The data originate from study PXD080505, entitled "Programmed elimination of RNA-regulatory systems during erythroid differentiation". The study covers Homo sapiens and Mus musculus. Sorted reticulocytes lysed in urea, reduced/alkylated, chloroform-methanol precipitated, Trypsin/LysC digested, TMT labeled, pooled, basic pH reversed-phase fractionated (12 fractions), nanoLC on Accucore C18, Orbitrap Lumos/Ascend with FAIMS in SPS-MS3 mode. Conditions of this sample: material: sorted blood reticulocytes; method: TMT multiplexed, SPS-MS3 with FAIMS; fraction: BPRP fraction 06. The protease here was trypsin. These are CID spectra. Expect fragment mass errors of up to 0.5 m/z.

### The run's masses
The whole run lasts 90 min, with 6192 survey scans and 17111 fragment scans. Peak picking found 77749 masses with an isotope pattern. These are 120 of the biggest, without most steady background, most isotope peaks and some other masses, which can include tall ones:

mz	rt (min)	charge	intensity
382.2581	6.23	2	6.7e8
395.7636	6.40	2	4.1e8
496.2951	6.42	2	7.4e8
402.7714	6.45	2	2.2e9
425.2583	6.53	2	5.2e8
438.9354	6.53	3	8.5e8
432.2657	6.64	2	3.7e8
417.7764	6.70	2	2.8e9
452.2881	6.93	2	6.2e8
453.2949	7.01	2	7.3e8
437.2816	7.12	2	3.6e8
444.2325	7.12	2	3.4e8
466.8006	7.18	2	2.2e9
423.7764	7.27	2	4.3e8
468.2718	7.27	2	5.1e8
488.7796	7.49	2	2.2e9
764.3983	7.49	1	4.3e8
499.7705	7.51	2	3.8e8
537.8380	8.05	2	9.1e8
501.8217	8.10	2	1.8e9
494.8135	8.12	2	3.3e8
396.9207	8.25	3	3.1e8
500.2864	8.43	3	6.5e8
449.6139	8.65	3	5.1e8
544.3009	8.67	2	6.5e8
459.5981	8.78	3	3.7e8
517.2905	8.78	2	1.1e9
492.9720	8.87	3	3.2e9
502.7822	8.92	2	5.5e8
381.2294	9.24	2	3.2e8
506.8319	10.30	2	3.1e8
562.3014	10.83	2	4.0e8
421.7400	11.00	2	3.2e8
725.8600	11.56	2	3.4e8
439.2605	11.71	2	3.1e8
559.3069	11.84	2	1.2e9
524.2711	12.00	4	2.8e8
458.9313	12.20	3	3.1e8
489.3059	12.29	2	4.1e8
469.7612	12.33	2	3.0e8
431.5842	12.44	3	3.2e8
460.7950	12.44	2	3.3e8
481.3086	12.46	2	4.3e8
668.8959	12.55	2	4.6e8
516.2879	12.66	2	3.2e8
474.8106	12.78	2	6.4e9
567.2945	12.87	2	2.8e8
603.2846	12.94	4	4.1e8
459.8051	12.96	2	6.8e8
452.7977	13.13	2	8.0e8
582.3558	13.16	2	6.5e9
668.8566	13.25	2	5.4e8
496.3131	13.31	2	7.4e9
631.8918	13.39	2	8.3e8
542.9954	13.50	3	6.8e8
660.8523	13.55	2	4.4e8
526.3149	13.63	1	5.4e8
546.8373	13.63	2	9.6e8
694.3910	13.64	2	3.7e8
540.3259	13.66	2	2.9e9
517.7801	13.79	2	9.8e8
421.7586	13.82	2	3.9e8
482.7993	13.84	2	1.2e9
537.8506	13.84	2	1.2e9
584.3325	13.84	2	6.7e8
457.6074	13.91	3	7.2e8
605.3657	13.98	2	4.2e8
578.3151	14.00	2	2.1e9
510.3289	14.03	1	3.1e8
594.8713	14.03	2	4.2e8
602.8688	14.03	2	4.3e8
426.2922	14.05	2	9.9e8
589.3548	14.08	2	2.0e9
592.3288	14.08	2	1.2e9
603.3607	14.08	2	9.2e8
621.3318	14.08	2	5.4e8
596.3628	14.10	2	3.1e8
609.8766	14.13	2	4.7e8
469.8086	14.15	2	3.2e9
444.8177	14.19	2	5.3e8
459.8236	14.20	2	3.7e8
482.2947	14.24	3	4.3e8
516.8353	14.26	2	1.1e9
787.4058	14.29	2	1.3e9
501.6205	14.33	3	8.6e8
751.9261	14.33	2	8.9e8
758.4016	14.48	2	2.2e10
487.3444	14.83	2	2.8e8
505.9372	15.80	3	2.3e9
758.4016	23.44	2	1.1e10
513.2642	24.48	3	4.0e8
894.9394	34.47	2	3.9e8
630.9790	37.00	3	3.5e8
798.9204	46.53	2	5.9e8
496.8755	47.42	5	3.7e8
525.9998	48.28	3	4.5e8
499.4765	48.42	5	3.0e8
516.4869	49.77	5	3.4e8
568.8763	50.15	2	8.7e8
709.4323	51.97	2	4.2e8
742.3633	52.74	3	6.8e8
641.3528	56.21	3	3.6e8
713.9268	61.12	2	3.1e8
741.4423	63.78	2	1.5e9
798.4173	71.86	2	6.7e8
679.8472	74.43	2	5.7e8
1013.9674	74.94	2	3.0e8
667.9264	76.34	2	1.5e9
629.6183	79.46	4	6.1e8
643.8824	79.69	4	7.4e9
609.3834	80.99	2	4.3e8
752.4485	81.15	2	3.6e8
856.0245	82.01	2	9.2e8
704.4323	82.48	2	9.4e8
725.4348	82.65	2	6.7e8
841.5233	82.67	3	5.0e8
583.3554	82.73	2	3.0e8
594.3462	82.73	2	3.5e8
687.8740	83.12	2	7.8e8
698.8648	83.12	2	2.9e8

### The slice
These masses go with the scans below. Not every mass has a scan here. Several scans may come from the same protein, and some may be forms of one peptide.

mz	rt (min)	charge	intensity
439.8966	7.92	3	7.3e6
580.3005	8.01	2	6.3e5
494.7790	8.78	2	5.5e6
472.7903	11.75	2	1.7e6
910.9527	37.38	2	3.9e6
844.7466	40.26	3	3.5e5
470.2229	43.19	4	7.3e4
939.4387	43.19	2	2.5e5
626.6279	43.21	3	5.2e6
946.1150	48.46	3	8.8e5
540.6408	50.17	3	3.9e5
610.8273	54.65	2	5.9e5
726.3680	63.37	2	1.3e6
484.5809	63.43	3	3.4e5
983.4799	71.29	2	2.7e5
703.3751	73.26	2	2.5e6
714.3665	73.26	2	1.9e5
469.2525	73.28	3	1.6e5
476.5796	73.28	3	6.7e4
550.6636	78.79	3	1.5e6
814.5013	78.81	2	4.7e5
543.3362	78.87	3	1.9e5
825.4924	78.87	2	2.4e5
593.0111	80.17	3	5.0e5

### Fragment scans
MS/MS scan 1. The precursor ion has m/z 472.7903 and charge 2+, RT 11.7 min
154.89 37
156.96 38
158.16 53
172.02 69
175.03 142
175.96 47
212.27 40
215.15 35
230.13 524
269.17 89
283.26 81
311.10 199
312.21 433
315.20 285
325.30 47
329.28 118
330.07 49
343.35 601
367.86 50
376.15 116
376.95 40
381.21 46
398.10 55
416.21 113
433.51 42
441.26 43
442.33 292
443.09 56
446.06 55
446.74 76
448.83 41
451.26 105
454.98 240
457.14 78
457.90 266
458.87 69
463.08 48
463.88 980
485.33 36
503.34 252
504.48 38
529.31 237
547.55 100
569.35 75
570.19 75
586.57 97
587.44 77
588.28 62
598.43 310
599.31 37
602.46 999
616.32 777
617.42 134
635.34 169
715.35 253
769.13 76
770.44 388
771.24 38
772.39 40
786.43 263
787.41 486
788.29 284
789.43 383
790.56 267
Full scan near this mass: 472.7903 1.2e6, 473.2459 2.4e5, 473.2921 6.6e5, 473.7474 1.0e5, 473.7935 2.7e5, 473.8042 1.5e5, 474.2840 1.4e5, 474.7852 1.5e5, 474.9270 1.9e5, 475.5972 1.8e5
Suggested sequence: [TMT6plex]-LVSSPGR - tentative; else [TMT6plex]-IVSSPGR - tentative
The I/L forms fit the peaks equally well.
From: XIAP-associated factor 1 (Xaf1, Q5NBU8) (or a close relative)
Assignments, assuming the first: 158.16 = y1-NH3, 175.03 = y1, 215.15 = y2-NH3, 311.10 = y3-H2O, 315.20 = a1, 329.28 = y3, 343.35 = b1, 416.21 = y4, 442.33 = b2, 463.88 = precursor-H2O^2+, 485.33 = y5-H2O, 503.34 = y5, 504.48 = y5 M+1, 529.31 = b3, 598.43 = b4-H2O, 599.31 = b4-H2O M+1, 602.46 = y6, 616.32 = b4, 617.42 = b4 M+1, 770.44 = b6, 771.24 = b6 M+1

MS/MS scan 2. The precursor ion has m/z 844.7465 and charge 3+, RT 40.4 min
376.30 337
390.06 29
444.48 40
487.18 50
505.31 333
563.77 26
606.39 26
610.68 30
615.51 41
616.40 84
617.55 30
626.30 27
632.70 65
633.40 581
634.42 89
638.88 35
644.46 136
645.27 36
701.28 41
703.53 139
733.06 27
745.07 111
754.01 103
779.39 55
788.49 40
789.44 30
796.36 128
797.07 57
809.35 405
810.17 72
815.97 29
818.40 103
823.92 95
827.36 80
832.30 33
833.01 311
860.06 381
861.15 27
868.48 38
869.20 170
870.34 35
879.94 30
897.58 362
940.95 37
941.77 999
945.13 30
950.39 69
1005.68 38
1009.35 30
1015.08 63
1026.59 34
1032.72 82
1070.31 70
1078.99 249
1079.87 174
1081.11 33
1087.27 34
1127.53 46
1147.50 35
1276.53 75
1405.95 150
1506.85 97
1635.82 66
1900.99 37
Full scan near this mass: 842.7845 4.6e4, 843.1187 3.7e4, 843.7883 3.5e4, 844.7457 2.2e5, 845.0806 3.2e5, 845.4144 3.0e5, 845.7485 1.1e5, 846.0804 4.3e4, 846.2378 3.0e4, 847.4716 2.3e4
Suggested sequence: [TMT6plex]-LTSIGSDEDEETETYQEK[TMT6plex] - firm
From: Solute carrier family 12 member 6 (Slc12a6, Q924N4)
Assignments: 376.30 = y1, 444.48 = b2, 505.31 = y2, 615.51 = y3-H2O, 616.40 = y3-NH3 or a4, 633.40 = y3, 634.42 = y3 M+1, 638.88 = b10^2+, 644.46 = b4, 645.27 = b4 M+1, 701.28 = b5, 703.53 = b11^2+, 745.07 = b12-H2O^2+, 754.01 = b12^2+, 779.39 = y4-NH3, 788.49 = b6, 796.36 = y4, 809.35 = b13-H2O^2+, 818.40 = b13^2+, 860.06 = b14-H2O^2+, 869.20 = b14^2+, 897.58 = y5, 941.77 = b15-H2O^2+, 945.13 = y14^2+, 950.39 = b15^2+, 1005.68 = b16-H2O^2+, 1026.59 = y6, 1032.72 = b8, 1078.99 = b17^2+, 1127.53 = y7, 1147.50 = b9, 1276.53 = b10, 1405.95 = b11, 1506.85 = b12, 1635.82 = b13

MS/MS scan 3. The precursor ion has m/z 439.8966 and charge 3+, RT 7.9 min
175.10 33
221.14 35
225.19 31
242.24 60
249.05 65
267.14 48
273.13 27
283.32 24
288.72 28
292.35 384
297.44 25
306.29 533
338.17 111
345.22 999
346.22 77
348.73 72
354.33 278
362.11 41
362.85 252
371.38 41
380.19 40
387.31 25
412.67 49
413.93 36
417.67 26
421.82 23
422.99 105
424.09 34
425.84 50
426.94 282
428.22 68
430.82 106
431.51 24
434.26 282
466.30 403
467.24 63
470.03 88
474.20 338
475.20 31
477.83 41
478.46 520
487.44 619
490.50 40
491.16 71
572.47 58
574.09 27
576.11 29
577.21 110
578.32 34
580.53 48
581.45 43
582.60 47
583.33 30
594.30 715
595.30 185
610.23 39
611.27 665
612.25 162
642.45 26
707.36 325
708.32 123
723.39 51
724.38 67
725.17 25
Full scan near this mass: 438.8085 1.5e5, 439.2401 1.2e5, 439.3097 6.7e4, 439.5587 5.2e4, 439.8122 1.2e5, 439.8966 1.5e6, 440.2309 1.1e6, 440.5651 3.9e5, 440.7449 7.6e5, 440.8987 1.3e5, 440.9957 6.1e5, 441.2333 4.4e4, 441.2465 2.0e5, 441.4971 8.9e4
Suggested sequence: [TMT6plex]-DEHLQQYR - firm
From: FK506-binding protein 15 (Fkbp15, Q6P9Q6)
Assignments: 175.10 = y1, 306.29 = b3^2+, 338.17 = y2, 345.22 = b1, 354.33 = y5^2+, 362.85 = b4^2+, 422.99 = y6^2+, 426.94 = b5^2+, 434.26 = precursor-H2O^3+, 466.30 = y3, 467.24 = y3 M+1, 474.20 = b2, 475.20 = b2 M+1, 487.44 = y7^2+, 577.21 = y4-NH3, 578.32 = y4-NH3 M+1, 583.33 = a3, 594.30 = y4, 595.30 = y4 M+1, 611.27 = b3, 612.25 = b3 M+1, 707.36 = y5, 708.32 = y5 M+1, 724.38 = b4

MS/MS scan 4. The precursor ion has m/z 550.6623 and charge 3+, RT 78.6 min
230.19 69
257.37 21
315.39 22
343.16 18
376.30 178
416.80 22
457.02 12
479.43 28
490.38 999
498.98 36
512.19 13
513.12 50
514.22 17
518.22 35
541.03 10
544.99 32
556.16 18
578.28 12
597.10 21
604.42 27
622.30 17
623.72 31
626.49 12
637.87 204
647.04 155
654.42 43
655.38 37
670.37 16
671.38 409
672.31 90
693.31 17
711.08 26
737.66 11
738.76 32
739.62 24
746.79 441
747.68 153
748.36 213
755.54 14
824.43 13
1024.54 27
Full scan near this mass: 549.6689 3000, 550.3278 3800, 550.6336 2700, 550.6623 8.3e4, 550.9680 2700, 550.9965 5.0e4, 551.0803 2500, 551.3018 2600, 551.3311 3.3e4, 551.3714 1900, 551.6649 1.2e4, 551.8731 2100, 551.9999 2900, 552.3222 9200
Suggested sequence: [TMT6plex]-LNVDFALIHK[TMT6plex] plus a sodium ion in place of a proton (+21.982 Da), site not determined - good
From: Ribose-phosphate pyrophosphokinase 1 (Prps1, Q9D7G0) (or a close relative)
Assignments: 257.37 = y2^2+, 315.39 = a1, 376.30 = y1, 479.43 = y6^2+, 544.99 = precursor-H2O^3+, 637.87 = b9^2+, 654.42 = y9^2+, 1024.54 = b7

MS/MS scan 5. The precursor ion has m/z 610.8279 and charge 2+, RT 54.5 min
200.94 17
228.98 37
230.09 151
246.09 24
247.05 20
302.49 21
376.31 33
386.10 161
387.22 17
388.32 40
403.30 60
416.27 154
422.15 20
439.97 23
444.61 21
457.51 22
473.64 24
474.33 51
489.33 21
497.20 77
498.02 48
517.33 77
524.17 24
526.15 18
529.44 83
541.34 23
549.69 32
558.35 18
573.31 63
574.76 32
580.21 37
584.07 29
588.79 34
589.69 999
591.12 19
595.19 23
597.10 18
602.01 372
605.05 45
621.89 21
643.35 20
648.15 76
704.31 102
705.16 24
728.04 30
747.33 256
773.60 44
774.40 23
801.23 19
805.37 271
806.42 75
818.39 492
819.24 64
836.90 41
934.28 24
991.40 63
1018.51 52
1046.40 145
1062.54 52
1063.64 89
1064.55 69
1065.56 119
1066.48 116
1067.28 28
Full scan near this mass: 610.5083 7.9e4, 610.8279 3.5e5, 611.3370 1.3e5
Suggested sequence: [TMT6plex]-WTMVAPMR - good
From: Kelch-like protein 25 (Klhl25, Q8R2P1)
Assignments: 386.10 = y3-NH3, 387.22 = y3-NH3 M+1, 388.32 = a1, 416.27 = b1, 474.33 = y4, 489.33 = a2, 517.33 = b2, 573.31 = y5, 602.01 = precursor-H2O^2+, 648.15 = b3, 704.31 = y6, 705.16 = y6 M+1, 747.33 = b4, 805.37 = y7, 806.42 = y7 M+1, 818.39 = b5, 819.24 = b5 M+1, 1018.51 = a7, 1046.40 = b7

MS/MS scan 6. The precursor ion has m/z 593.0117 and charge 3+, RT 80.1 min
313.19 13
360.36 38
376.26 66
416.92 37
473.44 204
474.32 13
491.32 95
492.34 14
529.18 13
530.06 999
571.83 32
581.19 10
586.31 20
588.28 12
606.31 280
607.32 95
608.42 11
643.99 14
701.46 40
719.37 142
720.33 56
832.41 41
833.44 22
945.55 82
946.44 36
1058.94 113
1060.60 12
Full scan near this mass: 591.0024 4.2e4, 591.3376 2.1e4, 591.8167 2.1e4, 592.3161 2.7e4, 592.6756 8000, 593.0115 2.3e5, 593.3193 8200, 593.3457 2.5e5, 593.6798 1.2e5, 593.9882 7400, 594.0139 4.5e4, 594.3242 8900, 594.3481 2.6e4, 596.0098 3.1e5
Suggested sequence: [TMT6plex]-TVVMGDLLIDDK[TMT6plex] - firm
From: 5'(3')-deoxyribonucleotidase, cytosolic type (Nt5c, Q9JM14)
Assignments: 360.36 = y4^2+, 376.26 = y1, 473.44 = y6^2+ or b7^2+, 491.32 = y2, 492.34 = y2 M+1, 530.06 = b8^2+, 606.31 = y3, 607.32 = y3 M+1, 719.37 = y4, 720.33 = y4 M+1, 945.55 = y6 or b7, 1060.60 = y7

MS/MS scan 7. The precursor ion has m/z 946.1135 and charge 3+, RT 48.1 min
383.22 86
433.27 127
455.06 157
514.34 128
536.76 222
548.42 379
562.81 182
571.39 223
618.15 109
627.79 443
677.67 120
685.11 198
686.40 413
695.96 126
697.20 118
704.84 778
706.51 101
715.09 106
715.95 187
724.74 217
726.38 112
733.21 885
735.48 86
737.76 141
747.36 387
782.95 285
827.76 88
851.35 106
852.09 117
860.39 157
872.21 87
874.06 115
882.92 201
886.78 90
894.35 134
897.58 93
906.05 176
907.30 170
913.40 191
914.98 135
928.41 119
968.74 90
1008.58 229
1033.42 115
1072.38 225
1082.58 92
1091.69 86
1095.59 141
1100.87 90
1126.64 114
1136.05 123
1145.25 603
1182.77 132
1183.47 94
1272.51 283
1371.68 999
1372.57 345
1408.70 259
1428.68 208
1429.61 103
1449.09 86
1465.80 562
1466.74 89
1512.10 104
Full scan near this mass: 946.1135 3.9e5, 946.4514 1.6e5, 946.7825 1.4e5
Suggested sequence: [TMT6plex]-FSC[Carbamidomethyl]NNGYSLVGPESSTC[Carbamidomethyl]QADGK[TMT6plex] - firm
From: Sushi domain-containing protein 2 (Susd2, Q9DBX3)
Assignments: 433.27 = y2, 548.42 = y3, 686.40 = b10^2+, 704.84 = y11^2+, 715.09 = b11^2+, 733.21 = y12^2+, 747.36 = y5, 782.95 = y13^2+, 827.76 = b13^2+, 882.92 = y15^2+, 906.05 = b15-H2O^2+, 907.30 = y6, 914.98 = b15^2+, 1008.58 = y7, 1072.38 = b7, 1095.59 = y8, 1136.05 = b19-H2O^2+, 1145.25 = b19^2+, 1182.77 = y9, 1272.51 = b9, 1371.68 = b10, 1372.57 = b10 M+1, 1408.70 = y11, 1428.68 = b11, 1429.61 = b11 M+1, 1465.80 = y12, 1466.74 = y12 M+1

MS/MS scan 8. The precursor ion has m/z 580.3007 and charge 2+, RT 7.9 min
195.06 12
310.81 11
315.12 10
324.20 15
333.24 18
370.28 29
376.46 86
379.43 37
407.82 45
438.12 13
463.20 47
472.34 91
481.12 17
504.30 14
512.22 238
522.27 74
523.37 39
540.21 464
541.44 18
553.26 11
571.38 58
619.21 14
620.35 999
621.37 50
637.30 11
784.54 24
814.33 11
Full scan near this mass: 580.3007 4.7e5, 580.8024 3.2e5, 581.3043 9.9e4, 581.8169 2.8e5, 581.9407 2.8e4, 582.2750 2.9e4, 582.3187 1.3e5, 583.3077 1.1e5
Suggested sequence: SEEGHPFK[TMT6plex] - firm
From: Reticulon-3 (Rtn3, Q9ES97)
Assignments: 376.46 = y1, 379.43 = y4^2+, 407.82 = y5^2+, 463.20 = y6-H2O^2+, 472.34 = y6^2+, 512.22 = a5, 522.27 = b5-H2O, 540.21 = b5, 571.38 = precursor-H2O^2+, 620.35 = y3, 621.37 = y3 M+1, 637.30 = b6, 784.54 = b7

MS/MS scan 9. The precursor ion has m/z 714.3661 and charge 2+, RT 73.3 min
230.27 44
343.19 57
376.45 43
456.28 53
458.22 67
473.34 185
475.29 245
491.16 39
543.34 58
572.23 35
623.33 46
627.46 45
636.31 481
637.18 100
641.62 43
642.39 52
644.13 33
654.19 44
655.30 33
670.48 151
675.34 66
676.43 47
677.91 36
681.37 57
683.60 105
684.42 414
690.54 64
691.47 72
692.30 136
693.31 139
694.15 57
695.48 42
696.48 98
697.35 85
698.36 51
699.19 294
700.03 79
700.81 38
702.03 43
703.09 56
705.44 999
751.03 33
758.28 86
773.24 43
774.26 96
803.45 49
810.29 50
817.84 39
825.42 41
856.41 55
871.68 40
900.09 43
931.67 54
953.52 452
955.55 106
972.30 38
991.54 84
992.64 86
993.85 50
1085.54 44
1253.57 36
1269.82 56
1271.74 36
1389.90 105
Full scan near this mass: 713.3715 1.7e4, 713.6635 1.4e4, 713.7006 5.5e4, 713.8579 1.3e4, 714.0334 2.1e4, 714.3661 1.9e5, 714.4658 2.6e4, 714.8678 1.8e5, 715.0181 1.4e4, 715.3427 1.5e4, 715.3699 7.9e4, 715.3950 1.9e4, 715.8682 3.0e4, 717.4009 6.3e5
Suggested sequence: [TMT6plex]-LLSWSDNWR plus a sodium ion in place of a proton (+21.982 Da), site not determined - good
From: 5'(3')-deoxyribonucleotidase, cytosolic type (Nt5c, Q9JM14)
Assignments: 456.28 = b2, 458.22 = y3-NH3, 475.29 = y3, 543.34 = b3, 681.37 = y5-H2O, 699.19 = y5, 700.03 = y5 M+1, 705.44 = precursor-H2O^2+, 953.52 = b6, 972.30 = y7, 1085.54 = y8, 1253.57 = b8

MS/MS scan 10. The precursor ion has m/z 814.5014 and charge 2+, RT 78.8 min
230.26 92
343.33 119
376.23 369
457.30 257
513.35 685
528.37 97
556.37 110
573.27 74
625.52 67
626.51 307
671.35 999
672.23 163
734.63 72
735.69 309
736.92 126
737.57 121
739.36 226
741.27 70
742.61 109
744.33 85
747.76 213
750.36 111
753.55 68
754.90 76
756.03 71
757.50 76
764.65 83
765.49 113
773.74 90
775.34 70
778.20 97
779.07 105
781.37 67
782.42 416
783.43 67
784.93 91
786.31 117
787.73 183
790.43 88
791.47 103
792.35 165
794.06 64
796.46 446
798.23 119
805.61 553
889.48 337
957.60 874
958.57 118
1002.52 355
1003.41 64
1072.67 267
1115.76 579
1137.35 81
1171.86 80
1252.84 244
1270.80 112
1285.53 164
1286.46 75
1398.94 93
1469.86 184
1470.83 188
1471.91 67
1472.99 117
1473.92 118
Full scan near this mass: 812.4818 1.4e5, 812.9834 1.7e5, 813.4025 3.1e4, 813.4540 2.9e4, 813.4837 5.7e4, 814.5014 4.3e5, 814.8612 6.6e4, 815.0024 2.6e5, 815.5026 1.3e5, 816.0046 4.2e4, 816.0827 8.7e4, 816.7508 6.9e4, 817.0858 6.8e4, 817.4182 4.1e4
Suggested sequence: [TMT6plex]-LNVDFALIHK[TMT6plex] - firm
From: Ribose-phosphate pyrophosphokinase 1 (Prps1, Q9D7G0) (or a close relative)
Assignments: 343.33 = b1, 376.23 = y1, 457.30 = b2, 513.35 = y2, 528.37 = a3, 556.37 = b3, 626.51 = y3, 671.35 = b4, 672.23 = b4 M+1, 739.36 = y4, 790.43 = a5, 805.61 = precursor-H2O^2+, 889.48 = b6, 957.60 = y6, 958.57 = y6 M+1, 1002.52 = b7, 1003.41 = b7 M+1, 1072.67 = y7, 1115.76 = b8, 1171.86 = y8, 1252.84 = b9

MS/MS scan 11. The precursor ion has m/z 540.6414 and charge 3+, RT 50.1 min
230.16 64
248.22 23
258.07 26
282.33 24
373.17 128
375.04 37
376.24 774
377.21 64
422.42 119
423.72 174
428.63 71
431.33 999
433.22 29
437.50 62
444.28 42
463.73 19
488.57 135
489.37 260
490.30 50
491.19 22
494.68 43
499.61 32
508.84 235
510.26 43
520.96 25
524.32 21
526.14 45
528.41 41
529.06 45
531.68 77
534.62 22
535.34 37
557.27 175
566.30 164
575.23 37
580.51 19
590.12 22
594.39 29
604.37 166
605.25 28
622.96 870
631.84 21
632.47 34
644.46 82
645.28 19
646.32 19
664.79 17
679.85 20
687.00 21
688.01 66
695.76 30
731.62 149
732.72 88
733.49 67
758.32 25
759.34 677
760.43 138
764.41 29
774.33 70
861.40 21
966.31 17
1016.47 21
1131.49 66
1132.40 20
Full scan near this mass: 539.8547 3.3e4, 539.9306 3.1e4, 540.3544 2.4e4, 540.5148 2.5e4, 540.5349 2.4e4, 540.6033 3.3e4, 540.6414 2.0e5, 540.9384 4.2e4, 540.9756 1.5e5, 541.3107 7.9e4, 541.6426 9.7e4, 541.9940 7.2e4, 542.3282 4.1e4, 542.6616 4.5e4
Suggested sequence: [TMT6plex]-TLISDPC[Carbamidomethyl]DIK[TMT6plex] - firm
From: Protein arginine N-methyltransferase 3 (Prmt3, Q922H1)
Assignments: 376.24 = y1, 377.21 = y1 M+1, 422.42 = y5-H2O^2+, 431.33 = y5^2+, 444.28 = b2, 488.57 = y6^2+, 489.37 = y2, 490.30 = y2 M+1, 508.84 = b7^2+, 557.27 = b3 or b8-H2O^2+, 566.30 = b8^2+, 604.37 = y3, 605.25 = y3 M+1, 622.96 = b9^2+, 644.46 = b4, 645.28 = b4 M+1, 759.34 = b5, 760.43 = b5 M+1, 764.41 = y4, 861.40 = y5, 1016.47 = b7, 1131.49 = b8, 1132.40 = b8 M+1

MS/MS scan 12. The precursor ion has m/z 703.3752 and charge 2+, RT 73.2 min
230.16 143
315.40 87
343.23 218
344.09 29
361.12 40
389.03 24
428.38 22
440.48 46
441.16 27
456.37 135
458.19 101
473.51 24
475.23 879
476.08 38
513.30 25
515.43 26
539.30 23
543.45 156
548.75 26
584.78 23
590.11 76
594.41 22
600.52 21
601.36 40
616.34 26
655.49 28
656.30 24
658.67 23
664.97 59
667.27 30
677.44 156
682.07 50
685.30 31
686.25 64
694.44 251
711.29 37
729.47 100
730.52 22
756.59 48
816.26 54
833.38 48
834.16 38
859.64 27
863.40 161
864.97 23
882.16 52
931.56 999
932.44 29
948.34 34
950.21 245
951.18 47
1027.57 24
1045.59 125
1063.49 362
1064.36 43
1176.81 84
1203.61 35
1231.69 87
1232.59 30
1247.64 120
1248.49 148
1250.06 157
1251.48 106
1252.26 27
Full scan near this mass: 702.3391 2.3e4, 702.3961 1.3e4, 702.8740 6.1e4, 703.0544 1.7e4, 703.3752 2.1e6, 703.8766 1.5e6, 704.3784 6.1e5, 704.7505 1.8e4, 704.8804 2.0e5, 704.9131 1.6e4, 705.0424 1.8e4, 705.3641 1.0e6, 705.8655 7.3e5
Against scan 9, this peptide measures about 21.98 Da lighter. Recurring here: that scan's b2, b3 and y3. Moved by the same mass: scan 9's b6 to 931.56, b8 to 1231.69, y5 to 677.44, y8 to 1063.49.
Suggested sequence: [TMT6plex]-LLSWSDNWR - firm
From: 5'(3')-deoxyribonucleotidase, cytosolic type (Nt5c, Q9JM14)
Assignments: 315.40 = a1, 343.23 = b1, 361.12 = y2, 428.38 = a2, 456.37 = b2, 458.19 = y3-NH3, 475.23 = y3, 476.08 = y3 M+1, 515.43 = a3, 543.45 = b3, 677.44 = y5, 694.44 = precursor-H2O^2+, 729.47 = b4, 730.52 = b4 M+1, 863.40 = y6, 931.56 = b6, 1027.57 = b7-H2O, 1045.59 = b7, 1063.49 = y8, 1064.36 = y8 M+1, 1203.61 = a8, 1231.69 = b8, 1232.59 = b8 M+1

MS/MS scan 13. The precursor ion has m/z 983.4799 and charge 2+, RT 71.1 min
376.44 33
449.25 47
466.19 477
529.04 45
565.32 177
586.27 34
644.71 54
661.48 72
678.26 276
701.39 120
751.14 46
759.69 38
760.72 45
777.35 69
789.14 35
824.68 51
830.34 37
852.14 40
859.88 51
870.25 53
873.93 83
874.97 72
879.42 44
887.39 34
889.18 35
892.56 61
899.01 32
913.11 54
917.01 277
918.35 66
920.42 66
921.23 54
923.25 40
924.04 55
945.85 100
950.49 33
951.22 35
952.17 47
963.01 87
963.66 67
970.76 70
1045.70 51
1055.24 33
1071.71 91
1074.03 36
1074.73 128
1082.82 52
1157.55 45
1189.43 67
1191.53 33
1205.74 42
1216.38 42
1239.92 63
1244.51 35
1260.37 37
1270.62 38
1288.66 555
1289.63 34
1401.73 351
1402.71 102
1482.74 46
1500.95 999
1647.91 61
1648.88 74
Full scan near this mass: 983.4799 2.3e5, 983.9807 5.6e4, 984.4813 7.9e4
Suggested sequence: [TMT6plex]-LEGTEDLSDVLVM[Oxidation]QGD - firm
From: Condensin complex subunit 2 (Ncaph, Q8C156)
Assignments: 449.25 = y4-NH3, 466.19 = y4, 565.32 = y5, 678.26 = y6, 777.35 = y7, 892.56 = y8, 1074.73 = b8, 1270.62 = b10-H2O, 1288.66 = b10, 1289.63 = b10 M+1, 1401.73 = b11, 1402.71 = b11 M+1, 1482.74 = b12-H2O, 1500.95 = b12, 1647.91 = b13, 1648.88 = b13 M+1

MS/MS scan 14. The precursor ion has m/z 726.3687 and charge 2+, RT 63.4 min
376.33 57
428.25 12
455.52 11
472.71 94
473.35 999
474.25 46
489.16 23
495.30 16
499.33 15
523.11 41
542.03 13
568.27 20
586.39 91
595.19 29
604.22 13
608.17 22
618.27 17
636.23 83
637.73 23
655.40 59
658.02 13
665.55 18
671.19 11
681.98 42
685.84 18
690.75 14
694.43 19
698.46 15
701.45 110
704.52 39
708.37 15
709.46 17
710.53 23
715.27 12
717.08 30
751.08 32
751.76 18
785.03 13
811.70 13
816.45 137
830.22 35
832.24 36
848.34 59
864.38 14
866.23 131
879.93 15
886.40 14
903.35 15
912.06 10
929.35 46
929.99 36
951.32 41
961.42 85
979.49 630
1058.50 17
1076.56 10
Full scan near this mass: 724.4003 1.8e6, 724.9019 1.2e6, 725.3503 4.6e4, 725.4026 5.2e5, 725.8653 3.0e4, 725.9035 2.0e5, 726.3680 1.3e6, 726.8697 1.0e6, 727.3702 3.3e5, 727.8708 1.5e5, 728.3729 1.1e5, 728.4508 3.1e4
Suggested sequence: FDMELDDLPK[TMT6plex] - firm
From: Mitogen-activated protein kinase 1 (Mapk1, P63085) (or a close relative)
Assignments: 376.33 = y1, 473.35 = y2, 474.25 = y2 M+1, 523.11 = b4, 586.39 = y3, 608.17 = a5, 636.23 = b5, 701.45 = y4, 751.08 = b6, 816.45 = y5, 848.34 = b7-H2O, 866.23 = b7, 929.35 = y6, 951.32 = a8, 961.42 = b8-H2O, 979.49 = b8

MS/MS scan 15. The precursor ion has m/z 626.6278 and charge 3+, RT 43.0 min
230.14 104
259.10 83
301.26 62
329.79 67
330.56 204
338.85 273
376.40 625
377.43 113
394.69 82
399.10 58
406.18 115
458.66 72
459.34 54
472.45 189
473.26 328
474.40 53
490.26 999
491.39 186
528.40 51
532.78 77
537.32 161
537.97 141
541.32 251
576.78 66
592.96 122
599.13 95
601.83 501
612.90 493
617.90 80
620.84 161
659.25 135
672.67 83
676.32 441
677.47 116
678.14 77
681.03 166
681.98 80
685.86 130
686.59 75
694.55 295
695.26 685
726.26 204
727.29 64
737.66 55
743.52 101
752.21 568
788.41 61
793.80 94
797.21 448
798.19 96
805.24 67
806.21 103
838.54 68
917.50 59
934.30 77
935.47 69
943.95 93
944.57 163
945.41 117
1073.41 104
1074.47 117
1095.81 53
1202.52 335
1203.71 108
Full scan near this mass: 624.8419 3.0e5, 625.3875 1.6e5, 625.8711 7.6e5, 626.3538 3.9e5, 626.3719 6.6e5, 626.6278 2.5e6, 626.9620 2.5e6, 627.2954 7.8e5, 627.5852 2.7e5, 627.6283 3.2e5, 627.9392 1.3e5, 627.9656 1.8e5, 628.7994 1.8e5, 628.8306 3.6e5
Suggested sequence: HEEMAQAFEEWNK[TMT6plex] - firm
From: 6-phosphogluconate dehydrogenase, decarboxylating (Pgd, Q9DCD0)
Assignments: 338.85 = y3^2+, 376.40 = y1, 377.43 = y1 M+1, 399.10 = b7^2+, 490.26 = y2, 491.39 = y2 M+1, 528.40 = b9-H2O^2+, 537.32 = b9^2+, 541.32 = y6^2+, 576.78 = y7^2+, 592.96 = b10-H2O^2+, 601.83 = b10^2+, 620.84 = precursor-H2O^3+, 676.32 = y3 or y9^2+, 685.86 = b11-H2O^2+, 695.26 = b11^2+, 726.26 = b6, 727.29 = b6 M+1, 752.21 = b12^2+, 788.41 = y4-NH3, 797.21 = b7, 798.19 = b7 M+1, 805.24 = y4, 806.21 = y11^2+, 917.50 = y5-NH3, 934.30 = y5, 944.57 = b8, 945.41 = b8 M+1, 1073.41 = b9, 1202.52 = b10, 1203.71 = b10 M+1

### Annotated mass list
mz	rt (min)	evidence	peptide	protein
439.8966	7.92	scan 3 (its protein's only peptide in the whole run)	[TMT6plex]-DEHLQQYR	Fkbp15 (rests on one peptide)
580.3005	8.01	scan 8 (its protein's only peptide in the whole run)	SEEGHPFK[TMT6plex]	Rtn3 (rests on one peptide)
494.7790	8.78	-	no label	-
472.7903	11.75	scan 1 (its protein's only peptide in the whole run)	[TMT6plex]-LVSSPGR (I or L uncertain)	Xaf1 (or a close relative) (rests on one peptide)
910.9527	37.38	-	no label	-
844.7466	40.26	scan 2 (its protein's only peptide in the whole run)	[TMT6plex]-LTSIGSDEDEETETYQEK[TMT6plex]	Slc12a6 (rests on one peptide)
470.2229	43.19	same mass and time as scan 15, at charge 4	HEEMAQAFEEWNK[TMT6plex]	Pgd
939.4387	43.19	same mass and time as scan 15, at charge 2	HEEMAQAFEEWNK[TMT6plex]	Pgd
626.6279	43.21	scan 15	HEEMAQAFEEWNK[TMT6plex]	Pgd
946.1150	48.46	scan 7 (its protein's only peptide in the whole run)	[TMT6plex]-FSC[Carbamidomethyl]NNGYSLVGPESSTC[Carbamidomethyl]QADGK[TMT6plex]	Susd2 (rests on one peptide)
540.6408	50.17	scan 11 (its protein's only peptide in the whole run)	[TMT6plex]-TLISDPC[Carbamidomethyl]DIK[TMT6plex]	Prmt3 (rests on one peptide)
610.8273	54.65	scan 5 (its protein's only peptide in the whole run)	[TMT6plex]-WTMVAPMR	Klhl25 (rests on one peptide)
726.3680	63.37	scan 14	FDMELDDLPK[TMT6plex]	Mapk1 (or a close relative)
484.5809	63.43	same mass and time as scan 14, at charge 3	FDMELDDLPK[TMT6plex]	Mapk1 (or a close relative)
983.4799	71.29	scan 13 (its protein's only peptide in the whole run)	[TMT6plex]-LEGTEDLSDVLVM[Oxidation]QGD	Ncaph (rests on one peptide)
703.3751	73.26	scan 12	[TMT6plex]-LLSWSDNWR	Nt5c
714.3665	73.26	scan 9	[TMT6plex]-LLSWSDNWR + a sodium ion in place of a proton (+21.982 Da) (site open)	Nt5c
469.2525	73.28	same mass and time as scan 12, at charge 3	[TMT6plex]-LLSWSDNWR	Nt5c
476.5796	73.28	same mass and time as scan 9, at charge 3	[TMT6plex]-LLSWSDNWR plus a sodium ion in place of a proton (+21.982 Da), site not determined	Nt5c
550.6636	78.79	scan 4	[TMT6plex]-LNVDFALIHK[TMT6plex] with a sodium ion in place of a proton (+21.982 Da); the site is not settled	Prps1 (or a close relative)
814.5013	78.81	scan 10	[TMT6plex]-LNVDFALIHK[TMT6plex]	Prps1 (or a close relative)
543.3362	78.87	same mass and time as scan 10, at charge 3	[TMT6plex]-LNVDFALIHK[TMT6plex]	Prps1 (or a close relative)
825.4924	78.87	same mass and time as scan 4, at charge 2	[TMT6plex]-LNVDFALIHK[TMT6plex] with a sodium ion in place of a proton (+21.982 Da); the site is not settled	Prps1 (or a close relative)
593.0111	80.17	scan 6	[TMT6plex]-TVVMGDLLIDDK[TMT6plex]	Nt5c

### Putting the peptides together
- Scans 6, 9 and 12: 2 peptides of 5'(3')-deoxyribonucleotidase, cytosolic type (Nt5c, Q9JM14). These scans cover residues 137-148 and 182-190 of its 200 residues.